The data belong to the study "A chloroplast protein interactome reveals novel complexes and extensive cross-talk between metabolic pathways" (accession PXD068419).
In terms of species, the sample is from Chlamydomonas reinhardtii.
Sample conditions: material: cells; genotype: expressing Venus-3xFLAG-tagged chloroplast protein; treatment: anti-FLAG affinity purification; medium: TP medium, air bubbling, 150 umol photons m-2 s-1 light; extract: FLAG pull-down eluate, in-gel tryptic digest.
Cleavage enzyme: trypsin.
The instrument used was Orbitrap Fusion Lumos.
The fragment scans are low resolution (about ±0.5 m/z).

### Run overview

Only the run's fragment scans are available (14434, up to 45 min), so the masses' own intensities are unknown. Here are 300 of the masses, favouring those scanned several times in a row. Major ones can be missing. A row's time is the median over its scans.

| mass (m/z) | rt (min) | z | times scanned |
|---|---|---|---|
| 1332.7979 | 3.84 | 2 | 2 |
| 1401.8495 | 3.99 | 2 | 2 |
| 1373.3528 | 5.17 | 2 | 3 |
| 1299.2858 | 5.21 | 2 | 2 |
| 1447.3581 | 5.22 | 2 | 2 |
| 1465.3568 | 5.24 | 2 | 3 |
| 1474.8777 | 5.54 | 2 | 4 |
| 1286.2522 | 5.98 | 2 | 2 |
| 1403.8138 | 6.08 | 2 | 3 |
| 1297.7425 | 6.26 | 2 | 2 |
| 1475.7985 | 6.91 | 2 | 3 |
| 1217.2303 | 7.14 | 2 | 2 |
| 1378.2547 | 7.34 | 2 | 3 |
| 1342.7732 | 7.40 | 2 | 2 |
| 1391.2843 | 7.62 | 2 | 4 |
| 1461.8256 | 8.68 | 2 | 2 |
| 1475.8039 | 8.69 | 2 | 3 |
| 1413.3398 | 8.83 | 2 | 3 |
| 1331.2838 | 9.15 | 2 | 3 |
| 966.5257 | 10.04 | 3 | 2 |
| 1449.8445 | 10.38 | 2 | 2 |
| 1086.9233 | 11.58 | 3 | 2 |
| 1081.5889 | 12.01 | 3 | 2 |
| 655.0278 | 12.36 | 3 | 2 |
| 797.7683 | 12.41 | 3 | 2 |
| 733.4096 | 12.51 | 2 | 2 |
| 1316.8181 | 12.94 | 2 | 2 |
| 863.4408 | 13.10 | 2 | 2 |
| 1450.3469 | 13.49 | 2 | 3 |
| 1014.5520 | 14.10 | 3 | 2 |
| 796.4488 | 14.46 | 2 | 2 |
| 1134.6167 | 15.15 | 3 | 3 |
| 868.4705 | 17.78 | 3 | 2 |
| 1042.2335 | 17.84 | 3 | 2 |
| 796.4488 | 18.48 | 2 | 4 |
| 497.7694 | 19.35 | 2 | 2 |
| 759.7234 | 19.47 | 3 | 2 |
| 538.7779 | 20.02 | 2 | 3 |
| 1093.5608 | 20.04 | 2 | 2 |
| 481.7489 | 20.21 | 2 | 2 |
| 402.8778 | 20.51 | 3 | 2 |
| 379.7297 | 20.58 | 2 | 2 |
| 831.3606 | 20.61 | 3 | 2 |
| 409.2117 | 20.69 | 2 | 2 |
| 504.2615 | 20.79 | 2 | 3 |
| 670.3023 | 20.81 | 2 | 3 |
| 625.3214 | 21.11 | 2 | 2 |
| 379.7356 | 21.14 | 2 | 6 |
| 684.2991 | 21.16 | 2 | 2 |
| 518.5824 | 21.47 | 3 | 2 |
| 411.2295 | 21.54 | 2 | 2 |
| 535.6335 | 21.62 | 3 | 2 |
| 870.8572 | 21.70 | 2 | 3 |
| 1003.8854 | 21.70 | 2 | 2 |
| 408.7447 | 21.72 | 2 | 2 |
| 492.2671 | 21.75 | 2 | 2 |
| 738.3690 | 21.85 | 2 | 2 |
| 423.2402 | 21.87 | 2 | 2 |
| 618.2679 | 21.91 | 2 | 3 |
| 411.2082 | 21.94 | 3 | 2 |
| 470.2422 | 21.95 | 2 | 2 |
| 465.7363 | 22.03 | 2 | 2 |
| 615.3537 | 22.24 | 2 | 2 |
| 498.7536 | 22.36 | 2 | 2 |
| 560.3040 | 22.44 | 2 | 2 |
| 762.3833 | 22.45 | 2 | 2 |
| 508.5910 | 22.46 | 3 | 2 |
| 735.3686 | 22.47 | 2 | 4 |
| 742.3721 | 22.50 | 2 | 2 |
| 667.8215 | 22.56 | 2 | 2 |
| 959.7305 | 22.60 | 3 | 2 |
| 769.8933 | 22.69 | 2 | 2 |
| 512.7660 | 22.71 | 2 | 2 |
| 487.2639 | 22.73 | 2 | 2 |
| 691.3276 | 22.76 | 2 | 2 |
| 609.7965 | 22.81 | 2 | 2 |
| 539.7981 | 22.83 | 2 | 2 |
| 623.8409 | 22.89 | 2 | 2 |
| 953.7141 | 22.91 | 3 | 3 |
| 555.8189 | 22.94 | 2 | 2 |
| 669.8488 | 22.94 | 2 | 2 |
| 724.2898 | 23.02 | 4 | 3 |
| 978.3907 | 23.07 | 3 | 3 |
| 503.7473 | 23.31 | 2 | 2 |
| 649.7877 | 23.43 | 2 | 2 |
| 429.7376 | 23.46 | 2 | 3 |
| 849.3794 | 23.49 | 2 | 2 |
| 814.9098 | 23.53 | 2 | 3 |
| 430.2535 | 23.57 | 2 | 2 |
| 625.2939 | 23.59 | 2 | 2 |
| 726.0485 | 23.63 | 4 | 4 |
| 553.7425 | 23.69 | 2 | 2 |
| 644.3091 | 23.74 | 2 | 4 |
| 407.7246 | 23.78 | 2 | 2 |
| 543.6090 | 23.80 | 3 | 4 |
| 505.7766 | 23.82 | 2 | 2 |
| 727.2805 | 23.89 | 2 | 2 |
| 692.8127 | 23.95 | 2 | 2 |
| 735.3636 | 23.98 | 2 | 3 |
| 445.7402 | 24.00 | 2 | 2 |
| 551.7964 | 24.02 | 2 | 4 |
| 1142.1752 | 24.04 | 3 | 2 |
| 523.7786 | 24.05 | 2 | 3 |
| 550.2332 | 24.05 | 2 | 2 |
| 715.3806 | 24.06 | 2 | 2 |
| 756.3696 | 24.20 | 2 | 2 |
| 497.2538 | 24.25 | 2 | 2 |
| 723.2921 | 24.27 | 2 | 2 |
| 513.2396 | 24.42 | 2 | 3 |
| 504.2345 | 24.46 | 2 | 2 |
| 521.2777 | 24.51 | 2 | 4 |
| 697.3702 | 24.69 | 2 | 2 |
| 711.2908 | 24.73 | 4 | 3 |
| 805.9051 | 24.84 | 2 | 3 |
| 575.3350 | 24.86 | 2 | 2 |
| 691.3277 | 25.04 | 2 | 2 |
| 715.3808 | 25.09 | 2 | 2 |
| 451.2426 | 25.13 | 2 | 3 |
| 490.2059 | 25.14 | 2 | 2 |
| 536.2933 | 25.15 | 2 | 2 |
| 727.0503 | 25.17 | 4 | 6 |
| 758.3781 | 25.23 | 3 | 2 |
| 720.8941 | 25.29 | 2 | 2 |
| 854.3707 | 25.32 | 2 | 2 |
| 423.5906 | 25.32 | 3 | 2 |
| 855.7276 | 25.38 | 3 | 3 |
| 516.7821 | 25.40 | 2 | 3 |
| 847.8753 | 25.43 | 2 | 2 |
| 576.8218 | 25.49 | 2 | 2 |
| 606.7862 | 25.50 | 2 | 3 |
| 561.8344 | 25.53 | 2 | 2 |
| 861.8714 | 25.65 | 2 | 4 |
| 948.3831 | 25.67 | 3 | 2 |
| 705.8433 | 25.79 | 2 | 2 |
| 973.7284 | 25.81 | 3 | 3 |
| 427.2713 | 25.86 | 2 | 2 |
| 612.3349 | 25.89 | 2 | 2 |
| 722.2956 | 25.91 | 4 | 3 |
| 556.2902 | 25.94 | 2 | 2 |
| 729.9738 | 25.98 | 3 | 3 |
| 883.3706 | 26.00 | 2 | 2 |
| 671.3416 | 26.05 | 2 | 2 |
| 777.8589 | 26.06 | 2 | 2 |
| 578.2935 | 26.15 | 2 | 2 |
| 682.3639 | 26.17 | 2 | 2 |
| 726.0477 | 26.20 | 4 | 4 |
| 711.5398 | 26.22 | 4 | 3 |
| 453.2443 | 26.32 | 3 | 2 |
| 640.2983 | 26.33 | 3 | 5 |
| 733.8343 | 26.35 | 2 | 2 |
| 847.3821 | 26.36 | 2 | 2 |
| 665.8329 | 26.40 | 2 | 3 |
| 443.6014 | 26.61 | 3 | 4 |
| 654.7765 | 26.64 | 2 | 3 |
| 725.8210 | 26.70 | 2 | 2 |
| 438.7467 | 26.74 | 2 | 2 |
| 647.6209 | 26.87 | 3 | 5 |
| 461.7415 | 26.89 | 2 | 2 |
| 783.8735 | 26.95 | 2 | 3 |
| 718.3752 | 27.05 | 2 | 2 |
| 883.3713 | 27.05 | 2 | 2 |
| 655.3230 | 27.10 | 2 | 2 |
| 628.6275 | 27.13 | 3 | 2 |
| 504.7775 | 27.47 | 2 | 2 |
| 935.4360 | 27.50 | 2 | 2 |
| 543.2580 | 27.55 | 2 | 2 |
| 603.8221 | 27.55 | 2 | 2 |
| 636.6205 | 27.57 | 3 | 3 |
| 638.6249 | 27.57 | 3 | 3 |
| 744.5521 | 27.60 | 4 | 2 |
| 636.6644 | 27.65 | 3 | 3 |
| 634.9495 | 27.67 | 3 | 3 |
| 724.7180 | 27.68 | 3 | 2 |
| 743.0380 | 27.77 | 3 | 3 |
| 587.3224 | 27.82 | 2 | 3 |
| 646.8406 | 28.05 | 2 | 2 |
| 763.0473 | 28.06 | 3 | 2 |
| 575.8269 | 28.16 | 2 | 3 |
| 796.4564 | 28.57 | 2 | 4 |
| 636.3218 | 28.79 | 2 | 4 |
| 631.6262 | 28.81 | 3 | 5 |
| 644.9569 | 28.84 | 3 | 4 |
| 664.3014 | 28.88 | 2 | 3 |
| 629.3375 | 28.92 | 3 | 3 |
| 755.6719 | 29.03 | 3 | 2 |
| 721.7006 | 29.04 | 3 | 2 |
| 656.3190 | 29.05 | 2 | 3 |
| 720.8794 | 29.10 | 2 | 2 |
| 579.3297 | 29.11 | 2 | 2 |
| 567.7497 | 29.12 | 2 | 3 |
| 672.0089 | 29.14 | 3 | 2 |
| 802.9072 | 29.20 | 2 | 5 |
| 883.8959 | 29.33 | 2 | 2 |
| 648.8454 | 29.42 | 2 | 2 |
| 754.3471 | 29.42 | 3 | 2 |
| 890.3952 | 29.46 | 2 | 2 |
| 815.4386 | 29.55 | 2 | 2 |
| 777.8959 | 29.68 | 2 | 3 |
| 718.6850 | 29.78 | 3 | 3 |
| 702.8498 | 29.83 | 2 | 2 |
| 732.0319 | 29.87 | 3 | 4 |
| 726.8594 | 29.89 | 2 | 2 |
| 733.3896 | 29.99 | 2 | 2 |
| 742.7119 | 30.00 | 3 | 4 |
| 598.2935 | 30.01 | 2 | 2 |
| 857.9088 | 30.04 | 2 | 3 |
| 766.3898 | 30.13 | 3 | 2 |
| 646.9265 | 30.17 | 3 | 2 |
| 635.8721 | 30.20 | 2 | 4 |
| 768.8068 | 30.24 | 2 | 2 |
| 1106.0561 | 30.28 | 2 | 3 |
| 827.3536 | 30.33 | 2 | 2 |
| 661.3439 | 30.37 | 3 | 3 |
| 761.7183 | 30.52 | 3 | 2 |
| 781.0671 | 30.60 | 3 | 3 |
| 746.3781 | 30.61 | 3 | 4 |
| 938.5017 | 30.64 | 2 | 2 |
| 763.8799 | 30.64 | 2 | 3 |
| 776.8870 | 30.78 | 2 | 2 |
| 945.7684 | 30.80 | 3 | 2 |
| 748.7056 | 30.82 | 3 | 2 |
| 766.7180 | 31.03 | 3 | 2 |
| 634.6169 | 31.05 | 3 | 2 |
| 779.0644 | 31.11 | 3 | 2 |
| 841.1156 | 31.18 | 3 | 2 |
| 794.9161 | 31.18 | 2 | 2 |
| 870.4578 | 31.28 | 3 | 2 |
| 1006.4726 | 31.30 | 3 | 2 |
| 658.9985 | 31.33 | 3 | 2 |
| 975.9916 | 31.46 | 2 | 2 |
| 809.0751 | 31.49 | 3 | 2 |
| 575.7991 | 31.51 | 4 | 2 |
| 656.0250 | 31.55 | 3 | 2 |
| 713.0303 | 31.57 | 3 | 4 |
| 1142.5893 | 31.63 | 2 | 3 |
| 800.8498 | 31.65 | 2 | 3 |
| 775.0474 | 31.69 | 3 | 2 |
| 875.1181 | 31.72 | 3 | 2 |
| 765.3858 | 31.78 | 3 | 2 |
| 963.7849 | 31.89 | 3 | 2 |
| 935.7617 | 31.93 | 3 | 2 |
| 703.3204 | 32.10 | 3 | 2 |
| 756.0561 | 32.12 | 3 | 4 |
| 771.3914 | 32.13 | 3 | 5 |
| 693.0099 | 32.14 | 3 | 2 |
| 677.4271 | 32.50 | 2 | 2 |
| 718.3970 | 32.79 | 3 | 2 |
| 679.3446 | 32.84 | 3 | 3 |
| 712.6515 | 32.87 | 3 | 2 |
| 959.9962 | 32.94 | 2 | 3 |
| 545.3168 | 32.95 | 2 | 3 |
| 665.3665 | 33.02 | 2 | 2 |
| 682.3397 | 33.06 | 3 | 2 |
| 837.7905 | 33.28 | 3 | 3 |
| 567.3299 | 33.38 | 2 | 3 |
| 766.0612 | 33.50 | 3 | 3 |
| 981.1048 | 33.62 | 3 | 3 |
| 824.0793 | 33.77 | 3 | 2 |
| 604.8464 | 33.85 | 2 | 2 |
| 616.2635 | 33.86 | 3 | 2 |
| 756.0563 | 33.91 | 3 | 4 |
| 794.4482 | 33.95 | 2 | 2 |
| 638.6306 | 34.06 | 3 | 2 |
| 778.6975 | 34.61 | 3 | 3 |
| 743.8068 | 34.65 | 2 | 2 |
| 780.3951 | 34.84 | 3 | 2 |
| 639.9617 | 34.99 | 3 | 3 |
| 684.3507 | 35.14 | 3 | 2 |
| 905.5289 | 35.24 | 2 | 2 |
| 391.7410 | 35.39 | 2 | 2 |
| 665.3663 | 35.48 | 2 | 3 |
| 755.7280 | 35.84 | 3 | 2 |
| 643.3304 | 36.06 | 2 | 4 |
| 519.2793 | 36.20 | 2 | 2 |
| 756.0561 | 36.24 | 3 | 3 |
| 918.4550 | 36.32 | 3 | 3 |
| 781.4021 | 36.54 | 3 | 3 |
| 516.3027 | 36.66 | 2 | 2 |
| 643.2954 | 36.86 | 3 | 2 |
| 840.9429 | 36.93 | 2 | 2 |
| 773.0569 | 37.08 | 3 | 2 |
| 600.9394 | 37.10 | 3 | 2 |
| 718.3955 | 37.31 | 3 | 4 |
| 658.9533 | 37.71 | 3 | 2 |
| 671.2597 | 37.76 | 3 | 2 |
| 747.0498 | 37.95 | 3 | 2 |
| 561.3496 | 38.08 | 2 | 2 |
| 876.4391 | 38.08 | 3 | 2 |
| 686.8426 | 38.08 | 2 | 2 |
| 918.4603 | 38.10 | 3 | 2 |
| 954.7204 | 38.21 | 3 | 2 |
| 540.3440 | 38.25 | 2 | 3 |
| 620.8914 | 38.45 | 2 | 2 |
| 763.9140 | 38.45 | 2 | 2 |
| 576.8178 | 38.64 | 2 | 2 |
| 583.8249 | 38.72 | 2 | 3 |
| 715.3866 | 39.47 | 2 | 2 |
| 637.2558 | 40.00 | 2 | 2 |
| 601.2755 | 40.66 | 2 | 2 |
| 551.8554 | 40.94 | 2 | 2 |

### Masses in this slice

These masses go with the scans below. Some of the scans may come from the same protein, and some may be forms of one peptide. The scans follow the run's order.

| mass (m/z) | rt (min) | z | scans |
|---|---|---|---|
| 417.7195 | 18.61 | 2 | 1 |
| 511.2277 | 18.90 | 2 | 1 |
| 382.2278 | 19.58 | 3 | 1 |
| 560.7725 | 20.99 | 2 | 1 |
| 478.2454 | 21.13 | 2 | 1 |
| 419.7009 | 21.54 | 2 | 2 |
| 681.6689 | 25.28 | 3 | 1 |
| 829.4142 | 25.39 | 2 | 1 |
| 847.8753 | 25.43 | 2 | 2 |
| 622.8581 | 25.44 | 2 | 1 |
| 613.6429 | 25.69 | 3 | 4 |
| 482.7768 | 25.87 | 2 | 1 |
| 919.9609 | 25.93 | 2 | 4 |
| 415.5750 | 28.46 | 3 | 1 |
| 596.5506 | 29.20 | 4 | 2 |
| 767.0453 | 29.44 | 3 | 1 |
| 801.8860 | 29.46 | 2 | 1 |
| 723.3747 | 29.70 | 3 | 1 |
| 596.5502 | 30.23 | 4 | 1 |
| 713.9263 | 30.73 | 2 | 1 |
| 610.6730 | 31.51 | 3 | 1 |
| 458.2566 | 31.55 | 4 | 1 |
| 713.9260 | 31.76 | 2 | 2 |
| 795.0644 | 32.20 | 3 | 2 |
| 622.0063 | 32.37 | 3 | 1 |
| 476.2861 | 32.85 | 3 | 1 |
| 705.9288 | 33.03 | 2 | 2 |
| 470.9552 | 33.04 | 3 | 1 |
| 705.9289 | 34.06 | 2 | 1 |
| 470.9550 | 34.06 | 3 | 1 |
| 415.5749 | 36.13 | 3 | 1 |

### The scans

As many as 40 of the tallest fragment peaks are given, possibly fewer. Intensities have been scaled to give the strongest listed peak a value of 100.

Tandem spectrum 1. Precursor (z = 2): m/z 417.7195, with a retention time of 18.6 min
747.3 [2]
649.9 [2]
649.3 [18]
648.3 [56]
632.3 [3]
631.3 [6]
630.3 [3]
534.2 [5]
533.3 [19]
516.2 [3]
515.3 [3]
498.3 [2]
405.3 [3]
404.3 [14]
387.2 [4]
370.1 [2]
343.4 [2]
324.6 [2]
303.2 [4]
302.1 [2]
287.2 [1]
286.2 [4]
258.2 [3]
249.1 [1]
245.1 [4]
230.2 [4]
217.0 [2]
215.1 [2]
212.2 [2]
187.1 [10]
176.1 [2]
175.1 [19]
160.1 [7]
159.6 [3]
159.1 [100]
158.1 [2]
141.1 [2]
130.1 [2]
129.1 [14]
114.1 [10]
Possible sequences:
* SVDETKR: 0.99
Annotated peaks:
mz,ion
159.1,a2
175.1,y1
187.1,b2
286.2,y2-NH3
303.2,y2
324.6,y5++
387.2,y3-NH3
404.3,y3
405.3,y3 M+1
515.3,y4-H2O
516.2,y4-NH3
533.3,y4
534.2,y4 M+1
630.3,y5-H2O
631.3,y5-NH3
648.3,y5
649.3,y5 M+1

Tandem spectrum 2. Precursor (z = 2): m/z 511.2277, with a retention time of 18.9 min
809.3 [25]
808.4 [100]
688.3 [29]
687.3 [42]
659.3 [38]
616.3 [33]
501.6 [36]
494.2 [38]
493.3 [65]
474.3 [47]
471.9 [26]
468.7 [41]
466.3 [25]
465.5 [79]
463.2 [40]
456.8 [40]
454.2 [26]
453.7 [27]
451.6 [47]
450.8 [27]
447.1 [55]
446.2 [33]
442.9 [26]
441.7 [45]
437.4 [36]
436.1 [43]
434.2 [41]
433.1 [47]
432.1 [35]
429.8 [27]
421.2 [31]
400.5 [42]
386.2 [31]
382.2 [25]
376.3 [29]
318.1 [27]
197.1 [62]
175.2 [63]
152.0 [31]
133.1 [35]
Possible sequences:
* GRGEESAC[+57.0215]R: 0.99
Annotated peaks:
mz,ion
175.2,y1
197.1,b2-NH3
318.1,y2-NH3
376.3,y6++
382.2,b4-H2O
493.3,y4
616.3,b6
687.3,b7
808.4,y7
809.3,y7 M+1

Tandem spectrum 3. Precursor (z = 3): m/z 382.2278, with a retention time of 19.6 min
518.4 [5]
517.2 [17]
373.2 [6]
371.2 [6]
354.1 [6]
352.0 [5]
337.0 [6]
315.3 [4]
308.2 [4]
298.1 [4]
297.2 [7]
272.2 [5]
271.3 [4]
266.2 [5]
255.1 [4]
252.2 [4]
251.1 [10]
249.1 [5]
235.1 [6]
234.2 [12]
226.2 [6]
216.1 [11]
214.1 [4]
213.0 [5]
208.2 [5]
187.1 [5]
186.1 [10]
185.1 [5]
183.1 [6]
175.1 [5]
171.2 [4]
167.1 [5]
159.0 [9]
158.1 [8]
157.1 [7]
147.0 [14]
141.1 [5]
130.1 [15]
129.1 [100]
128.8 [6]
Possible sequences:
* VKNASKPSVSK: 0.98
Annotated peaks:
mz,ion
129.1,y1-H2O
147.0,y1
216.1,y2-H2O or y6+++
234.2,y2
251.1,b5++
517.2,y5
518.4,y5 M+1

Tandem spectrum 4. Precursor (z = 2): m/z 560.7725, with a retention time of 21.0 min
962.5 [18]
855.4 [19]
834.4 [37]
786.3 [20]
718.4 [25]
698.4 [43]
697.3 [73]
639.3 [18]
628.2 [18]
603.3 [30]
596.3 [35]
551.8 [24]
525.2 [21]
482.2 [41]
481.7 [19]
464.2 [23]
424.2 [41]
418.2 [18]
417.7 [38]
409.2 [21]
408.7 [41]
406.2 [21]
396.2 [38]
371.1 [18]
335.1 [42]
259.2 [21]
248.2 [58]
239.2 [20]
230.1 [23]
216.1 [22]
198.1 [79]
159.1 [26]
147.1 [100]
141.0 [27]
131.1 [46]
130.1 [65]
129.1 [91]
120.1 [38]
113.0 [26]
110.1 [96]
Possible sequences:
* GTGAHTNFSTK: 0.99
Annotated peaks:
mz,ion
110.1,imm H
120.1,imm F
129.1,y1-H2O
141.0,b2-H2O
147.1,y1
159.1,b2
198.1,b3-H2O
216.1,b3
230.1,y2-H2O
248.2,y2
259.2,a4
335.1,y3
406.2,b5-H2O
417.7,y7++
424.2,b5
464.2,y4-H2O
481.7,y9++
482.2,y4
525.2,b6
551.8,parent-H2O++
596.3,y5
639.3,b7
697.3,y6
698.4,y6 M+1
786.3,b8
834.4,y7
855.4,b9-H2O
962.5,y9

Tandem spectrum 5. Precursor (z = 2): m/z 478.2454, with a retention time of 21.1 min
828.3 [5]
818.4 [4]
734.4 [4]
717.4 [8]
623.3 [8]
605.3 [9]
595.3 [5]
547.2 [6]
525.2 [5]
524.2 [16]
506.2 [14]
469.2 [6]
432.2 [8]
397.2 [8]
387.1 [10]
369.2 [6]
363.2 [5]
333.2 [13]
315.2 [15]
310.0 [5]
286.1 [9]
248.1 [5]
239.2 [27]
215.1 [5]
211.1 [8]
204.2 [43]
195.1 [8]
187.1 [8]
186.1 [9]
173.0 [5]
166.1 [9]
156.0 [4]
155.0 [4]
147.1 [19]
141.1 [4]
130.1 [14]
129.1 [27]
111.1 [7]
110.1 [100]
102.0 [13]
Possible sequences:
* HTAVDVEGK: 0.99
Annotated peaks:
mz,ion
129.1,y1-H2O
147.1,y1
186.1,y2-H2O
204.2,y2
211.1,a2
239.2,b2
310.0,b3
315.2,y3-H2O
333.2,y3
432.2,y4
506.2,b5-H2O
524.2,b5
525.2,b5 M+1
547.2,y5
595.3,a6
605.3,b6-H2O
623.3,b6
717.4,y7
734.4,b7-H2O
818.4,y8

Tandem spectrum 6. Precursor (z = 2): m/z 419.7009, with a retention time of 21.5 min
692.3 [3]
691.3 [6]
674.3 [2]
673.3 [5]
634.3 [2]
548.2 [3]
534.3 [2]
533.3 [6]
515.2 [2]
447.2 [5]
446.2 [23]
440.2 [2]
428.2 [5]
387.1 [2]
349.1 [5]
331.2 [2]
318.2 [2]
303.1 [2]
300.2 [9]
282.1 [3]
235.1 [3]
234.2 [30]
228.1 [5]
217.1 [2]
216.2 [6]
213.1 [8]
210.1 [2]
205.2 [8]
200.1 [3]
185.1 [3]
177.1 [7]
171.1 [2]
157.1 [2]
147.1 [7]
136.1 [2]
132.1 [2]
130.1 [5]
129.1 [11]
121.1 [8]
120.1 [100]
Possible sequences:
* FGTSPDSK: 0.99
Annotated peaks:
mz,ion
129.1,y1-H2O
147.1,y1
177.1,a2
205.2,b2
216.2,y2-H2O
234.2,y2
331.2,y3-H2O
349.1,y3
428.2,y4-H2O
446.2,y4
447.2,y4 M+1
515.2,y5-H2O
533.3,y5
534.3,y5 M+1
634.3,y6
673.3,y7-H2O
691.3,y7
692.3,b7

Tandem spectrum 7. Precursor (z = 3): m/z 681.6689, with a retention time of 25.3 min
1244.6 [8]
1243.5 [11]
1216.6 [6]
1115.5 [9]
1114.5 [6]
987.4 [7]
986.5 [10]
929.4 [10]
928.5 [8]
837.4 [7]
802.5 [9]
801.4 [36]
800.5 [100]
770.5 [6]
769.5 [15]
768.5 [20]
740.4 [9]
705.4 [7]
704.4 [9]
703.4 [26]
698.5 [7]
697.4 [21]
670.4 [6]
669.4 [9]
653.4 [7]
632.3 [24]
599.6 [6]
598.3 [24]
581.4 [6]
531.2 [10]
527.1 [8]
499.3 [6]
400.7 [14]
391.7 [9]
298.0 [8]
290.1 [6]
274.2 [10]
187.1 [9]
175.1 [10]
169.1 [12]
Possible sequences:
* DGGRLVVAC[+57.0215]EGEPATQEVR: 0.99
Annotated peaks:
mz,ion
175.1,y1
274.2,y2
400.7,y7++
499.3,b5
531.2,y4
581.4,b6-NH3
598.3,b6
632.3,y5
669.4,a7
697.4,b7
698.5,b7 M+1
703.4,y6
704.4,y6 M+1
740.4,a8
768.5,b8
800.5,y7
801.4,y7 M+1
928.5,b9
929.4,y8
986.5,y9
987.4,y9 M+1
1114.5,b11
1115.5,y10
1243.5,b12
1244.6,b12 M+1

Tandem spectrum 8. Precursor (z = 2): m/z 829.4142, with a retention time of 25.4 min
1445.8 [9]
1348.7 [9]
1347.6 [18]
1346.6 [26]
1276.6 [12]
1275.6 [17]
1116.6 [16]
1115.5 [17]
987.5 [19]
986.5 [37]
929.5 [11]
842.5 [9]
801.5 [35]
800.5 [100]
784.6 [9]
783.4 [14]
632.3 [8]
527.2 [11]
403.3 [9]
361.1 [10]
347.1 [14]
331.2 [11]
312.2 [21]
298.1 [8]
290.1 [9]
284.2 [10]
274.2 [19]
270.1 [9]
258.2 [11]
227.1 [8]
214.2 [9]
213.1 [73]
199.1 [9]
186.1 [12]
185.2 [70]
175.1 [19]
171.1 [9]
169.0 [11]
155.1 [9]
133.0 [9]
Compared with scan 7, this peptide measures about 385.17 Da lighter. Recurring here: that scan's y1, y2, y5, y7, y8, y9 and y10. Moved by the same mass: that scan's b6 to 213.1 (b2 here), b7 to 312.2 (b3 here).
Possible sequences:
* LVVAC[+57.0215]EGEPATQEVR: 0.99
Annotated peaks:
mz,ion
175.1,y1
185.2,a2
213.1,b2
274.2,y2
284.2,a3
312.2,b3
403.3,y3
632.3,y5
783.4,y7-NH3
800.5,y7
801.5,y7 M+1
929.5,y8
986.5,y9
987.5,y9 M+1
1115.5,y10
1275.6,y11
1276.6,y11 M+1
1346.6,y12
1347.6,y12 M+1
1445.8,y13

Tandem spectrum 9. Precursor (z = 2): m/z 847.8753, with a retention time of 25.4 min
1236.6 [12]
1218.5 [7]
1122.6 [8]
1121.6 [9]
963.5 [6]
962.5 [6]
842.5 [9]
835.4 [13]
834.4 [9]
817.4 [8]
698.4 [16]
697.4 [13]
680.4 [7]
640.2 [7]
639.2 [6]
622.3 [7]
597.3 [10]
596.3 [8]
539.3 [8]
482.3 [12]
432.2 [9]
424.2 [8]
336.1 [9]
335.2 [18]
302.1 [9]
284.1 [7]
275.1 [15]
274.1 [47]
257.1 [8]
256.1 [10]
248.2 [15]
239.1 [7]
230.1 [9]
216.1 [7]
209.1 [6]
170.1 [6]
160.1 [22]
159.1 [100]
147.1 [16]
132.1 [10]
Compared with scan 4, the neutral mass is about 574.21 Da heavier. The peaks in common include scan 4's y1, y2, y3 and y4.
Possible sequences:
* TGDWNGTGAHTN[+0.9840]FSTK: 0.85
* TGDWN[+0.9840]GTGAHTNFSTK: 0.05
Annotated peaks, taking the likeliest candidate:
mz,ion
147.1,y1
230.1,y2-H2O
248.2,y2
256.1,b3-H2O
274.1,b3
335.2,y3
432.2,a4
482.3,y4
597.3,y5
680.4,y6-H2O
698.4,y6
817.4,y7-H2O
835.4,y7
842.5,b9-H2O
963.5,y9
1121.6,y11
1122.6,y11 M+1
1218.5,y12-NH3

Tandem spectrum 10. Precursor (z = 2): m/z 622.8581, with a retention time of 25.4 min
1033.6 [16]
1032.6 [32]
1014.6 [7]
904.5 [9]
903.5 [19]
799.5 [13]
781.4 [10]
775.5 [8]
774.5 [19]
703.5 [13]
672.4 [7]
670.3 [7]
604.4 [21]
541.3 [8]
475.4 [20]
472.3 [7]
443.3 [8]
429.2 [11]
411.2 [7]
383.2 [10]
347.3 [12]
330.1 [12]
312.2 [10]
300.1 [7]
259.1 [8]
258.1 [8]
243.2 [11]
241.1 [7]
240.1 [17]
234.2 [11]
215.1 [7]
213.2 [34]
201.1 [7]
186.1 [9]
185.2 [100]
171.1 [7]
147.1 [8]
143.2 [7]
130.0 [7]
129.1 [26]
Possible sequences:
* VIEEAVEKLSK: 0.99
Annotated peaks:
mz,ion
129.1,y1-H2O
147.1,y1
185.2,a2
213.2,b2
234.2,y2
347.3,y3
443.3,a4
475.4,y4
604.4,y5
703.5,y6
774.5,y7
775.5,y7 M+1
903.5,y8
904.5,y8 M+1
1014.6,y9-H2O
1032.6,y9
1033.6,y9 M+1

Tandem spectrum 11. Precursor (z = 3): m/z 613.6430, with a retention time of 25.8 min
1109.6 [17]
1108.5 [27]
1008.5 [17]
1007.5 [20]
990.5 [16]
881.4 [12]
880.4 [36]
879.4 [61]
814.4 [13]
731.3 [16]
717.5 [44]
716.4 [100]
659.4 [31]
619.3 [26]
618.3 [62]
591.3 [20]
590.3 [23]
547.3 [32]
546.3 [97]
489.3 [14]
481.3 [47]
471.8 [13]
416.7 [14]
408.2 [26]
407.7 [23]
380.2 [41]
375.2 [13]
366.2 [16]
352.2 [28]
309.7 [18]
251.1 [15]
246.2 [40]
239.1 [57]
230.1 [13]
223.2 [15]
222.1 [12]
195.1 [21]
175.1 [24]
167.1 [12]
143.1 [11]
Possible sequences:
* THIEHITQYGIGNEAR: 0.99
Annotated peaks:
mz,ion
175.1,y1
239.1,b2
246.2,y2
309.7,b5++
352.2,b3
366.2,b6++
375.2,y3
416.7,b7++
471.8,b8-H2O++
481.3,b4
489.3,y4
546.3,y5
547.3,y5 M+1
590.3,a5
618.3,b5
619.3,b5 M+1
659.4,y6
716.4,y7
717.5,y7 M+1
731.3,b6
814.4,b7-H2O
879.4,y8
880.4,y8 M+1
990.5,y9-NH3
1007.5,y9
1108.5,y10
1109.6,y10 M+1

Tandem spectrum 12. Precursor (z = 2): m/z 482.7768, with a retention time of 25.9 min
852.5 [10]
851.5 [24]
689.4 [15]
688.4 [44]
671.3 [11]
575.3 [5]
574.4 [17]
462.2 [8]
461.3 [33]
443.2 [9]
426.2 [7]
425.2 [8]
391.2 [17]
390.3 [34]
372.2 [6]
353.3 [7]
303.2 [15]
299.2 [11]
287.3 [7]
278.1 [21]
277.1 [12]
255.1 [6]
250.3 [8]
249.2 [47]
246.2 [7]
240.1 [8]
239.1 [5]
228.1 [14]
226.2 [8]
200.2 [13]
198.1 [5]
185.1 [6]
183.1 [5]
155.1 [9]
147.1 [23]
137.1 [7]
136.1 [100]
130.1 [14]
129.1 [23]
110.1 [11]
Possible sequences:
* IYNLASGVK: 0.99
Annotated peaks:
mz,ion
129.1,y1-H2O
136.1,imm Y
147.1,y1
228.1,y2-H2O
246.2,y2
249.2,a2
277.1,b2
303.2,y3
372.2,y4-H2O
390.3,y4
391.2,b3
443.2,y5-H2O
461.3,y5
462.2,y5 M+1
574.4,y6
575.3,b5
671.3,y7-NH3
688.4,y7
689.4,y7 M+1
851.5,y8
852.5,y8 M+1

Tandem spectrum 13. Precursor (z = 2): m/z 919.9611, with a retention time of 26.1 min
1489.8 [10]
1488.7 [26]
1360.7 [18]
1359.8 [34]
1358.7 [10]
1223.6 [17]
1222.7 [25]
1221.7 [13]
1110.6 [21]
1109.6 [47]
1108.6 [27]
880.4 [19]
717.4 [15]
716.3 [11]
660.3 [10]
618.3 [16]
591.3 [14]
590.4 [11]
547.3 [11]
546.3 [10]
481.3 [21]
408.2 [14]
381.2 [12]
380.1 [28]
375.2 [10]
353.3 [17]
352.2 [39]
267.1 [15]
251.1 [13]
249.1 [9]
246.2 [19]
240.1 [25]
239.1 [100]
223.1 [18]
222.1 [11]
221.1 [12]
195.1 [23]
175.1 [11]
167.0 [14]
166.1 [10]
The same neutral mass as scan 11, at another charge and at about the same time. The peaks in common include that scan's b4, b5, y1, y2, y3, y5, y7 and y10.
Possible sequences:
* THIEHITQYGIGNEAR: 0.99
Annotated peaks:
mz,ion
175.1,y1
221.1,b2-H2O
239.1,b2
246.2,y2
352.2,b3
375.2,y3
481.3,b4
546.3,y5
590.4,a5
618.3,b5
716.3,y7
1108.6,y10
1221.7,y11
1358.7,y12

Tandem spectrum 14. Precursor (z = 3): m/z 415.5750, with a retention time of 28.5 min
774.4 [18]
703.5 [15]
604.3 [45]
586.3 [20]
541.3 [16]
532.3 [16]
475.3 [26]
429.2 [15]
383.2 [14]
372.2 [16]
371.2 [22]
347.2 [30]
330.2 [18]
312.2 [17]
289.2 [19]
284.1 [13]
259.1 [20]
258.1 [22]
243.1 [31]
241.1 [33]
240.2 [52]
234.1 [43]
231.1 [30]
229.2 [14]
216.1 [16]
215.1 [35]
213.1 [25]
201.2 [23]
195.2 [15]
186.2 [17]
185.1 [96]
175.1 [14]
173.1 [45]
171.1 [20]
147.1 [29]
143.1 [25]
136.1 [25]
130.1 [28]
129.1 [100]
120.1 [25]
The same neutral mass as scan 10, at another charge, but 3 min later. Shared peaks include that scan's b2, y1, y2, y3, y4, y5, y6 and y7.
Possible sequences:
* VIEEAVEKLSK: 0.99
Annotated peaks:
mz,ion
129.1,y1-H2O
147.1,y1
185.1,a2
195.2,b2-H2O
213.1,b2
234.1,y2
312.2,b6-H2O++
330.2,y3-NH3
347.2,y3
475.3,y4
586.3,y5-H2O
604.3,y5
703.5,y6
774.4,y7

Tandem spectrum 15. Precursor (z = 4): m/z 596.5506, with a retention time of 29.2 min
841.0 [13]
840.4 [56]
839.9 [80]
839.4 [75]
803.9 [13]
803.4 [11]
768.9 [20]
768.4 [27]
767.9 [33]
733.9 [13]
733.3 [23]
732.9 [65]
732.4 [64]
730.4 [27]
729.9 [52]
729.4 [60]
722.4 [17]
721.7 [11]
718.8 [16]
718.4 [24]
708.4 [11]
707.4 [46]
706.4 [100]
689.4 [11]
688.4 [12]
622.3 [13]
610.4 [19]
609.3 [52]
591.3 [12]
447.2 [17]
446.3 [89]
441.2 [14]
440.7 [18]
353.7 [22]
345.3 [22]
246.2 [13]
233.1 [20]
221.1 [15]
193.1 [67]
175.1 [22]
Possible sequences:
* GYGYLEDRRPAANVDPYTVAR: 0.99
Annotated peaks:
mz,ion
175.1,y1
193.1,a2
221.1,b2
246.2,y2
345.3,y3
353.7,y6++
441.2,b4
446.3,y4
447.2,y4 M+1
591.3,y5-H2O
609.3,y5
610.4,y5 M+1
688.4,y6-H2O
706.4,y6
707.4,y6 M+1
732.4,b13++
803.4,y7-H2O
839.9,b15++

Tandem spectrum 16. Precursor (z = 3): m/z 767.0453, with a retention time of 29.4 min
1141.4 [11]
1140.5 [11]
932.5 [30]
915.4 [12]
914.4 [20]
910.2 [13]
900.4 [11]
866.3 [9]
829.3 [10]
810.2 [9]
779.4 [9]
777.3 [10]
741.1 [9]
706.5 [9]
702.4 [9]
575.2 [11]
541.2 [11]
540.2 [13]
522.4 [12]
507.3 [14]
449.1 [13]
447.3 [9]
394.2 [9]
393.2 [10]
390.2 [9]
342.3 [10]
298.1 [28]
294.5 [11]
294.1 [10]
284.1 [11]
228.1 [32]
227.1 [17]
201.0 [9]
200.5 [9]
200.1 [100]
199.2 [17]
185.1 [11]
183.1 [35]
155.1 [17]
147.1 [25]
Possible sequences:
* NLPDTRSDNAGPEPEALEVFK: 0.99
Annotated peaks:
mz,ion
147.1,y1
200.1,a2
228.1,b2
294.1,y2
393.2,y3
507.3,b9++
522.4,y4
706.5,y6
914.4,y8-H2O
932.5,y8
1141.4,b11

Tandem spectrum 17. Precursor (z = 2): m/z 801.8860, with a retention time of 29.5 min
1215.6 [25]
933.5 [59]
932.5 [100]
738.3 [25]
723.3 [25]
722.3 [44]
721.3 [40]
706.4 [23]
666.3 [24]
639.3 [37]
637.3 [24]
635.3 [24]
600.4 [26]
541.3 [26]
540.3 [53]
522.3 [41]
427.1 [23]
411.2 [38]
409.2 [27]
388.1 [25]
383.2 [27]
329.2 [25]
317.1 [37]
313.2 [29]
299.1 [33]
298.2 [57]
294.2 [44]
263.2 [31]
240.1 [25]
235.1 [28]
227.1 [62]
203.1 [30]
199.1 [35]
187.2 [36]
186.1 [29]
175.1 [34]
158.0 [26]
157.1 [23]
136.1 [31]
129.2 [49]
Against scan 16, this peptide measures about 696.36 Da lighter. Recurring here: that scan's y2, y4, y6 and y8.
Possible sequences:
* SDNAGPEPEALEVFK: 0.99
Annotated peaks:
mz,ion
129.2,y1-H2O
175.1,a2
203.1,b2
294.2,y2
317.1,b3
388.1,b4
427.1,b5-H2O
522.3,y4
635.3,y5
706.4,y6
932.5,y8
933.5,y8 M+1
1215.6,y11

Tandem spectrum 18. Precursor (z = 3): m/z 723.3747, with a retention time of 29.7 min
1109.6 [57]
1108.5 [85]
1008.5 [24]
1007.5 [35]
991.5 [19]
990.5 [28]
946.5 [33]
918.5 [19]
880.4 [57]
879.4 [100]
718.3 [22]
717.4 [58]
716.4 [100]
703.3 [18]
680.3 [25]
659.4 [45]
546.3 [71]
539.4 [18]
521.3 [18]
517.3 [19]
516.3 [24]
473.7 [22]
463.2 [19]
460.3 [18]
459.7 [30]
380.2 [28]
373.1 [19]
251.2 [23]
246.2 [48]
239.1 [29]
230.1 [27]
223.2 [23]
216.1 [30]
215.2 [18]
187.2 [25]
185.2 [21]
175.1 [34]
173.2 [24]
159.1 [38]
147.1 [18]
Relative to scan 13, the neutral mass is about 329.19 Da heavier. Recurring here: that scan's y1, y2, y5 and y7.
Possible sequences:
* LSKTHIEHITQ[+0.9840]YGIGNEAR: 0.90
Annotated peaks:
mz,ion
173.2,a2
175.1,y1
246.2,y2
473.7,b8++
521.3,b9-H2O++
539.4,a5
546.3,y5
659.4,y6
680.3,b6 or y12++
716.4,y7
717.4,y7 M+1
879.4,y8
880.4,y8 M+1
918.5,a8
946.5,b8

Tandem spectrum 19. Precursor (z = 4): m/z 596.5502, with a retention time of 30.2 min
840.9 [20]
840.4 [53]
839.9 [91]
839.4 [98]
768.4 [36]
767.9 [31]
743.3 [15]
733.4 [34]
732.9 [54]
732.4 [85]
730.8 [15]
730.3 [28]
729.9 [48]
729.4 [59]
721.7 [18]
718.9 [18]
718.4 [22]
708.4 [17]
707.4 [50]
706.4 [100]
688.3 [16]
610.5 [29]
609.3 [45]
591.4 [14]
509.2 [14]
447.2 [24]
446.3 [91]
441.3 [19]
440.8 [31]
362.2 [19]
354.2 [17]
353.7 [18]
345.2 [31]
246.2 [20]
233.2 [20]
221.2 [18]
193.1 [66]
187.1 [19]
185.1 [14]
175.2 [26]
The same precursor as scan 15. The peaks in common include that scan's b15++, y1, y2, y3, y4, y5, y6 and y6++.
Possible sequences:
* GYGYLEDRRPAANVDPYTVAR: 0.99
Annotated peaks:
mz,ion
175.2,y1
193.1,a2
221.2,b2
246.2,y2
345.2,y3
353.7,y6++
441.3,b4
446.3,y4
447.2,y4 M+1
591.4,y5-H2O
609.3,y5
688.3,y6-H2O
706.4,y6
707.4,y6 M+1
732.4,b13++
839.4,b15++

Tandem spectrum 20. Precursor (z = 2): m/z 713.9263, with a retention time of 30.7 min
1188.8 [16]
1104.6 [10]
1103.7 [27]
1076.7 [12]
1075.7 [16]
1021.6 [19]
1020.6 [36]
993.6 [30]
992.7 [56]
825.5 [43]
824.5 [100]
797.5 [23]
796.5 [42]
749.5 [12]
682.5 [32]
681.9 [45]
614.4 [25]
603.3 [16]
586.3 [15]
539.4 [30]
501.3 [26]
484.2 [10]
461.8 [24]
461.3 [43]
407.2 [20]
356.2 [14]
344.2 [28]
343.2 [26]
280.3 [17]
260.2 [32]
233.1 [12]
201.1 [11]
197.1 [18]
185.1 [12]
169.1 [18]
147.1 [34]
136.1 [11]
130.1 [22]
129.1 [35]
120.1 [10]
Possible sequences:
* GSSIRIPLPVM[+15.9949]LK: 0.99
Annotated peaks:
mz,ion
129.1,y1-H2O
147.1,y1
260.2,y2
356.2,b7++
407.2,y3
461.3,b9++
484.2,b5-NH3
501.3,b5
586.3,y5-NH3 or a6
603.3,y5
614.4,b6
796.5,y7-NH3 or a8
824.5,b8
825.5,b8 M+1
1020.6,b10
1021.6,b10 M+1

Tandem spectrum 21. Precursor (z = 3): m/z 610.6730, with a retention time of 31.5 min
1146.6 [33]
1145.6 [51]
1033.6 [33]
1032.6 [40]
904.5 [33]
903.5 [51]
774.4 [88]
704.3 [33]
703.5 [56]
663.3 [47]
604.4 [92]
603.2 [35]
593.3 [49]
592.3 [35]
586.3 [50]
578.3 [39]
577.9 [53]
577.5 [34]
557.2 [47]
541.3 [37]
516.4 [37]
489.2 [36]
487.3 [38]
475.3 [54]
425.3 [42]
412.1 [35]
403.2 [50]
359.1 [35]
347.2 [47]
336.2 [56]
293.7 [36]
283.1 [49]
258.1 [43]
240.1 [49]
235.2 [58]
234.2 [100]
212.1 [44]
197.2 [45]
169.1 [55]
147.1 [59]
Against scan 14, the neutral mass is about 585.29 Da heavier. Recurring here: scan 14's y1, y2, y3, y4, y5, y6 and y7.
Possible sequences:
* VPGGM[+15.9949]KVIEEAVEKLSK: 0.99
Annotated peaks:
mz,ion
147.1,y1
169.1,a2
197.2,b2
234.2,y2
293.7,b6++
347.2,y3
475.3,y4
577.9,y16+++
586.3,b6
604.4,y5
703.5,y6
704.3,y6 M+1
774.4,y7
903.5,y8
904.5,y8 M+1
1032.6,y9
1033.6,y9 M+1
1145.6,y10
1146.6,y10 M+1

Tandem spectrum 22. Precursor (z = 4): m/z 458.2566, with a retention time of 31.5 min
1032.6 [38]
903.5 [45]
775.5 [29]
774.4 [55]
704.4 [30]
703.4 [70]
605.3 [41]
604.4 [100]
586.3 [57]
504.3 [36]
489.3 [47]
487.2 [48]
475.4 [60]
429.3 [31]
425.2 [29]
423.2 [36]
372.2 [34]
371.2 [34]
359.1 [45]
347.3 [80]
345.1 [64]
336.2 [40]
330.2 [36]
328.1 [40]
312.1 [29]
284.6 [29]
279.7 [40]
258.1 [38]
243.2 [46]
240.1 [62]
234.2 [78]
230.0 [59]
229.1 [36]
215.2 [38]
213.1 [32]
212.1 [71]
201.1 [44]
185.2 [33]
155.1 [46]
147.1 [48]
Same neutral mass as scan 21, in a different charge state and at about the same time. Shared peaks include scan 21's y2, y3, y4, y5, y6, y7, y8 and y9.
Possible sequences:
* VPGGM[+15.9949]KVIEEAVEKLSK: 0.75
* VP[+15.9949]GGMKVIEEAVEKLSK: 0.25
Annotated peaks, taking the likeliest candidate:
mz,ion
147.1,y1
234.2,y2
284.6,b6-H2O++
345.1,y9+++
347.3,y3
475.4,y4
586.3,b6
604.4,y5
605.3,y5 M+1
703.4,y6
704.4,y6 M+1
774.4,y7
775.5,y7 M+1
903.5,y8
1032.6,y9

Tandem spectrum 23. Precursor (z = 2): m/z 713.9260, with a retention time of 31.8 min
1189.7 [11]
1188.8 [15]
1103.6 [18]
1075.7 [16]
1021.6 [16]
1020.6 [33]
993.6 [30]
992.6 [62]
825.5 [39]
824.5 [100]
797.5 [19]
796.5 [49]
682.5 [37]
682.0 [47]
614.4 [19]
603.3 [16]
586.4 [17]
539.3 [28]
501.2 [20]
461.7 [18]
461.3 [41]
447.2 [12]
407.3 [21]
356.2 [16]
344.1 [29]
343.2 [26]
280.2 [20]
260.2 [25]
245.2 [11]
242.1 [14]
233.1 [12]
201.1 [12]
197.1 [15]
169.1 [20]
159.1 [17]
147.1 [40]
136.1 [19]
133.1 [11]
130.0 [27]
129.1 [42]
The same precursor as scan 20. Shared peaks include scan 20's b7++, b8, b9++, b10, y1, y2, y3 and y5.
Possible sequences:
* GSSIRIPLPVM[+15.9949]LK: 0.99
Annotated peaks:
mz,ion
129.1,y1-H2O
147.1,y1
242.1,y2-H2O
260.2,y2
356.2,b7++
407.3,y3
461.3,b9++
501.2,b5
586.4,y5-NH3 or a6
603.3,y5
614.4,b6
796.5,y7-NH3 or a8
824.5,b8
825.5,b8 M+1
1020.6,b10
1021.6,b10 M+1

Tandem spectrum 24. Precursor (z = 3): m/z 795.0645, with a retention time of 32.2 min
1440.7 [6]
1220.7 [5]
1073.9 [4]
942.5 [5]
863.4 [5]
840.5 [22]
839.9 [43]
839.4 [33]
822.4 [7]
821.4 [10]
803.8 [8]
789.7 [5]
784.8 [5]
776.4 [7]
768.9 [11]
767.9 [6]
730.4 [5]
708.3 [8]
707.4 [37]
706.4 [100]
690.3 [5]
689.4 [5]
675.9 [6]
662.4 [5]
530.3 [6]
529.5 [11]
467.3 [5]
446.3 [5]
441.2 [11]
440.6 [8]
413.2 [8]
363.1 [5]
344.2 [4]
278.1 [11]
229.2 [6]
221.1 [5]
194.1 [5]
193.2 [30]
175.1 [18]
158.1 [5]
The same neutral mass as scan 19, in a different charge state, but 2 min later. Recurring here: scan 19's b2, b4, b15++, y1, y4 and y6.
Possible sequences:
* GYGYLEDRRPAANVDPYTVAR: 0.90
Annotated peaks:
mz,ion
158.1,y1-NH3
175.1,y1
193.2,a2
221.1,b2
229.2,y2-NH3
278.1,b3
413.2,a4
441.2,b4
446.3,y4
529.5,y14+++
689.4,y6-NH3
706.4,y6
707.4,y6 M+1
776.4,y20+++
821.4,y7
839.4,b15++

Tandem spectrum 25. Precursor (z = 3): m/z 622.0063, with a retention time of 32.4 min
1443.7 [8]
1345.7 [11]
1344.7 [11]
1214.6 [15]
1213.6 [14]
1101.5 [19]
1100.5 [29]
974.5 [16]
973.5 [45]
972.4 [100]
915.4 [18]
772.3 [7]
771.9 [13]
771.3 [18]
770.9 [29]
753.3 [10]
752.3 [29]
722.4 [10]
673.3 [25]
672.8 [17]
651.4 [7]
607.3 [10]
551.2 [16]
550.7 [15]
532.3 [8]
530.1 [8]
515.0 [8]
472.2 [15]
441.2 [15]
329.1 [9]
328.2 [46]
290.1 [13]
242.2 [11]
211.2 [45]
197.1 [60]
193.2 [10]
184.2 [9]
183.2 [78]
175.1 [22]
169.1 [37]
Possible sequences:
* IPLPVMLKGYGYLEDR: 0.99
Annotated peaks:
mz,ion
175.1,y1
183.2,a2
211.2,b2
290.1,y2
532.3,y4
551.2,y9++
607.3,y10++
651.4,b6
672.8,y11++
722.4,y12++
752.3,y6
753.3,y6 M+1
770.9,y13++
915.4,y7
972.4,y8
973.5,y8 M+1
1100.5,y9
1101.5,y9 M+1
1213.6,y10
1344.7,y11
1345.7,y11 M+1
1443.7,y12

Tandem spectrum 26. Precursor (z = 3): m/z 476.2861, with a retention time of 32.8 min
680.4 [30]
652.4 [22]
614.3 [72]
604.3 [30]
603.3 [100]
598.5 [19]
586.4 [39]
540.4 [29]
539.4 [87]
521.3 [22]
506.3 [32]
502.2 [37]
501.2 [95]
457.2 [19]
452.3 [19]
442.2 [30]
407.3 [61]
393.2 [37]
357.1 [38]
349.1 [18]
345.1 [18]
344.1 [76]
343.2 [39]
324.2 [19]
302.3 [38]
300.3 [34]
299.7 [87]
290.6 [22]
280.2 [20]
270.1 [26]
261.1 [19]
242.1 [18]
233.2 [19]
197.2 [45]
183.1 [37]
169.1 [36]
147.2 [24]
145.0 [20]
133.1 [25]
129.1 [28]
The same neutral mass as scan 23, in a different charge state. The peaks in common include that scan's b5, b6, y1 and y5.
Possible sequences:
* GSSIRIPLPVM[+15.9949]LK: 0.99
Annotated peaks:
mz,ion
129.1,y1-H2O
145.0,b2
147.2,y1
242.1,y2-H2O or b5-H2O++
302.3,y5++
407.3,y3 or y7++
452.3,b9-H2O++
501.2,b5
502.2,b5 M+1
506.3,y4
598.5,y10++
603.3,y5
604.3,y5 M+1
614.3,b6

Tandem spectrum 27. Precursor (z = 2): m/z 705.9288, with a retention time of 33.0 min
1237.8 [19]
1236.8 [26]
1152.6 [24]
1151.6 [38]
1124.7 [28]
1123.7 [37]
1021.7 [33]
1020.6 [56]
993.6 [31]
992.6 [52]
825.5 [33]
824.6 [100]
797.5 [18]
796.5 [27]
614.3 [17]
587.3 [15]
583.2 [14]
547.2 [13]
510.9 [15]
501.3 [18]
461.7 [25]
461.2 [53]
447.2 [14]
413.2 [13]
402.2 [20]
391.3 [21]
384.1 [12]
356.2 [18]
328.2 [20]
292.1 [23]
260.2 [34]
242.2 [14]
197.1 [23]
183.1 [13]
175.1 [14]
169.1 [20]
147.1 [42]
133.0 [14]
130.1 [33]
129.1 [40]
Compared with scan 26, the neutral mass is about 15.99 Da lighter. Recurring here: scan 26's b5, b6 and y1. Moved by the same mass: that scan's y5 to 587.3.
Possible sequences:
* GSSIRIPLPVMLK: 0.99
Annotated peaks:
mz,ion
129.1,y1-H2O
147.1,y1
242.2,y2-H2O
260.2,y2
328.2,b4-NH3
356.2,b7++
391.3,y3
461.2,b9++
501.3,b5
510.9,b10++
587.3,y5
614.3,b6
796.5,a8
797.5,y7
824.6,b8
825.5,b8 M+1
1020.6,b10
1021.7,b10 M+1
1151.6,b11
1152.6,b11 M+1

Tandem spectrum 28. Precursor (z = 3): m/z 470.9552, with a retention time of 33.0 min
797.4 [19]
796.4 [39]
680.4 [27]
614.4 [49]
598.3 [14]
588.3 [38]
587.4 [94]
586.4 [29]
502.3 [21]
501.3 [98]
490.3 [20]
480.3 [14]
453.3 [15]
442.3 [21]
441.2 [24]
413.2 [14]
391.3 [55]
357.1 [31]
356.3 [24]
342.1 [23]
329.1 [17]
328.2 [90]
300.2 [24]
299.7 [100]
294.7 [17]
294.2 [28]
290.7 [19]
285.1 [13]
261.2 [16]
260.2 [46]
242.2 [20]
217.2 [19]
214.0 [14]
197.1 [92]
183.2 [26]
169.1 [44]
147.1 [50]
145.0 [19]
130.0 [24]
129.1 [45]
Same neutral mass as scan 27, at another charge and at about the same time. Recurring here: scan 27's b5, b6, y1, y2, y3 and y5.
Possible sequences:
* GSSIRIPLPVMLK: 0.99
Annotated peaks:
mz,ion
129.1,y1-H2O
145.0,b2
147.1,y1
214.0,b3-H2O
242.2,y2-H2O
260.2,y2
294.2,y5++
356.3,b7++ or y9+++
391.3,y3
413.2,b8++
490.3,y4
501.3,b5
502.3,b5 M+1
587.4,y5
588.3,y5 M+1
614.4,b6

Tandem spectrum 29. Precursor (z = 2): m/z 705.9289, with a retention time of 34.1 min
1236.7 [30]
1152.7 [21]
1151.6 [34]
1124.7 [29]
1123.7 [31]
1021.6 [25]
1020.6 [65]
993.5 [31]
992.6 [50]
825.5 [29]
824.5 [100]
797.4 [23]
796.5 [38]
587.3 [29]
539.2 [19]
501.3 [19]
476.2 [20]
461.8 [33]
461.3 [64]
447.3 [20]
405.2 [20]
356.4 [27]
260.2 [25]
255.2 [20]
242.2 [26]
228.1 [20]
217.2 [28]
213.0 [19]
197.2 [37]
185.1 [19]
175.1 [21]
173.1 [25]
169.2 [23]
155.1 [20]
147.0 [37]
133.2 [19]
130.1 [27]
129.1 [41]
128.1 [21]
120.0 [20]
Same precursor as scan 27. Recurring here: that scan's b7++, b8, b9++, b10, b11, y1, y2 and y5.
Possible sequences:
* GSSIRIPLPVMLK: 0.99
Annotated peaks:
mz,ion
129.1,y1-H2O
147.0,y1
242.2,y2-H2O
260.2,y2
356.4,b7++
461.3,b9++
501.3,b5
587.3,y5
824.5,b8
825.5,b8 M+1
1020.6,b10
1021.6,b10 M+1
1151.6,b11
1152.7,b11 M+1
1236.7,a12

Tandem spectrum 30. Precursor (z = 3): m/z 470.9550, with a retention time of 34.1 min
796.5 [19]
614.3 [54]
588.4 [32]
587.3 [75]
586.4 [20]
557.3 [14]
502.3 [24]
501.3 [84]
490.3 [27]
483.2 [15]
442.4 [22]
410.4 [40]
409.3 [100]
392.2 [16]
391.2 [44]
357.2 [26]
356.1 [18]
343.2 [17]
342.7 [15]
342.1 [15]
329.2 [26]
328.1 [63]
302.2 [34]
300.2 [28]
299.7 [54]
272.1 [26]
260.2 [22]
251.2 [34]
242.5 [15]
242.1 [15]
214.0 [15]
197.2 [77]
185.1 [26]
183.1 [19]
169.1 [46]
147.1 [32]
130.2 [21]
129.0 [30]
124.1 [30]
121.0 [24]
Same neutral mass as scan 29, in a different charge state and at about the same time. Recurring here: scan 29's b5, y1, y2 and y5.
Possible sequences:
* GSSIRIPLPVMLK: 0.99
Annotated peaks:
mz,ion
129.0,y1-H2O
147.1,y1
214.0,b3-H2O
242.1,y2-H2O or b5-H2O++
251.2,b5++
260.2,y2
391.2,y3
392.2,y3 M+1
483.2,b5-H2O
490.3,y4
501.3,b5
502.3,b5 M+1
587.3,y5
588.4,y5 M+1
614.3,b6

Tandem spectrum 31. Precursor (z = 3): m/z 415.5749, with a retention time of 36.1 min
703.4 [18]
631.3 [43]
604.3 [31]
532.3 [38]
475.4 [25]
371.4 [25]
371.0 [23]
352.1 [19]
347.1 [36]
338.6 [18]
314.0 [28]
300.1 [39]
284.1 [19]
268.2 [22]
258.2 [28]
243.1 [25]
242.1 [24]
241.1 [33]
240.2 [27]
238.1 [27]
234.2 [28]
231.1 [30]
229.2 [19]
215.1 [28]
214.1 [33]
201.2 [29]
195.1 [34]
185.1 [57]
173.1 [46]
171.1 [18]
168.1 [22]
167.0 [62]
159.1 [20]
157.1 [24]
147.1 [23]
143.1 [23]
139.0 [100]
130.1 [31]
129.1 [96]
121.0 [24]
The same precursor as scan 14, but 8 min later. The peaks in common include scan 14's y1, y2, y3, y4, y5 and y6.
Possible sequences:
* VIEEAVEKLSK: 0.99
Annotated peaks:
mz,ion
129.1,y1-H2O
147.1,y1
185.1,a2
195.1,b2-H2O
234.2,y2
347.1,y3
352.1,y6++
475.4,y4
604.3,y5
703.4,y6

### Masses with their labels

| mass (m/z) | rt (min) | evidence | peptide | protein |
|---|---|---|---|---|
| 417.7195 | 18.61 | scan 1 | SVDETKR | thioredoxin peroxidase |
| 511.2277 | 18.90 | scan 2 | GRGEESAC[+57.0215]R | glutamate--tRNA ligase (A8JF35) |
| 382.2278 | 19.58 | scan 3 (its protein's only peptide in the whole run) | VKNASKPSVSK | Ribosomal eL28/Mak16 domain-containing protein (A0A2K3D7C4) (rests on one peptide) |
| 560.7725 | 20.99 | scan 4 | GTGAHTNFSTK | GLN2 |
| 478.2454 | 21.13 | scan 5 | HTAVDVEGK | glutamate--tRNA ligase (A8JF35) |
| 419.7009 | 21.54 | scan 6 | FGTSPDSK | CAH1 (or a close relative) |
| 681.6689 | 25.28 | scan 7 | DGGRLVVAC[+57.0215]EGEPATQEVR | Choice-of-anchor I domain-containing protein (A8JGF3) |
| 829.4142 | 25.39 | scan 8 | LVVAC[+57.0215]EGEPATQEVR | Choice-of-anchor I domain-containing protein (A8JGF3) |
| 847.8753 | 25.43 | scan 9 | TGDWNGTGAHTN[+0.9840]FSTK (site uncertain) | GLN2 |
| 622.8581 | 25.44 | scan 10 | VIEEAVEKLSK | GLN2 |
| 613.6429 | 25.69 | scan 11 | THIEHITQYGIGNEAR | GLN2 |
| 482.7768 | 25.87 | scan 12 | IYNLASGVK | Choice-of-anchor I domain-containing protein (A8JGF3) |
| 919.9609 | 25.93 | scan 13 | THIEHITQYGIGNEAR | GLN2 |
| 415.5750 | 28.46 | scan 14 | VIEEAVEKLSK | GLN2 |
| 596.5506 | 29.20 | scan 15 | GYGYLEDRRPAANVDPYTVAR | GLN2 |
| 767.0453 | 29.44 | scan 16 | NLPDTRSDNAGPEPEALEVFK | Choice-of-anchor I domain-containing protein (A8JGF3) |
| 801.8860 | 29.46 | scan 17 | SDNAGPEPEALEVFK | Choice-of-anchor I domain-containing protein (A8JGF3) |
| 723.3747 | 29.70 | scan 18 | LSKTHIEHITQ[+0.9840]YGIGNEAR | GLN2 |
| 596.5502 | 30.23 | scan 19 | GYGYLEDRRPAANVDPYTVAR | GLN2 |
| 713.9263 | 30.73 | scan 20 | GSSIRIPLPVM[+15.9949]LK | GLN2 |
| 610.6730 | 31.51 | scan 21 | VPGGM[+15.9949]KVIEEAVEKLSK | GLN2 |
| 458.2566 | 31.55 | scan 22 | VPGGM[+15.9949]KVIEEAVEKLSK (site uncertain) | GLN2 |
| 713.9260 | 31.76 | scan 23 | GSSIRIPLPVM[+15.9949]LK | GLN2 |
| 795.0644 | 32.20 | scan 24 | GYGYLEDRRPAANVDPYTVAR | GLN2 |
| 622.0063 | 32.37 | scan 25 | IPLPVMLKGYGYLEDR | GLN2 |
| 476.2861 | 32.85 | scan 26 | GSSIRIPLPVM[+15.9949]LK | GLN2 |
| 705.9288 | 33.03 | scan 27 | GSSIRIPLPVMLK | GLN2 |
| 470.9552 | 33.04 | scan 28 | GSSIRIPLPVMLK | GLN2 |
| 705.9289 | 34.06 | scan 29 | GSSIRIPLPVMLK | GLN2 |
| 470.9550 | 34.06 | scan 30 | GSSIRIPLPVMLK | GLN2 |
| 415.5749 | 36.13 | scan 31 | VIEEAVEKLSK | GLN2 |

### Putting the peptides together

- Scans 2 and 5: 2 peptides of glutamate--tRNA ligase (CHLRE_11g467547v5, A8JF35). These scans cover residues 340-348 and 549-557 of its 763 residues.
- Scans 4, 9, 10, 11, 13, 14, 15, 18, 19, 20, 21, 22, 23, 24, 25, 26, 27, 28, 29, 30 and 31: 9 peptides of Glutamine synthetase, chloroplastic (GLN2, Q42689). These scans cover residues 266-281, 285-317 and 338-371 of its 380 residues.
- Scans 7, 8, 12, 16 and 17: 5 peptides of Choice-of-anchor I domain-containing protein (CHLRE_08g359300v5, A8JGF3). These scans cover residues 150-158, 178-196 and 483-503 of its 594 residues.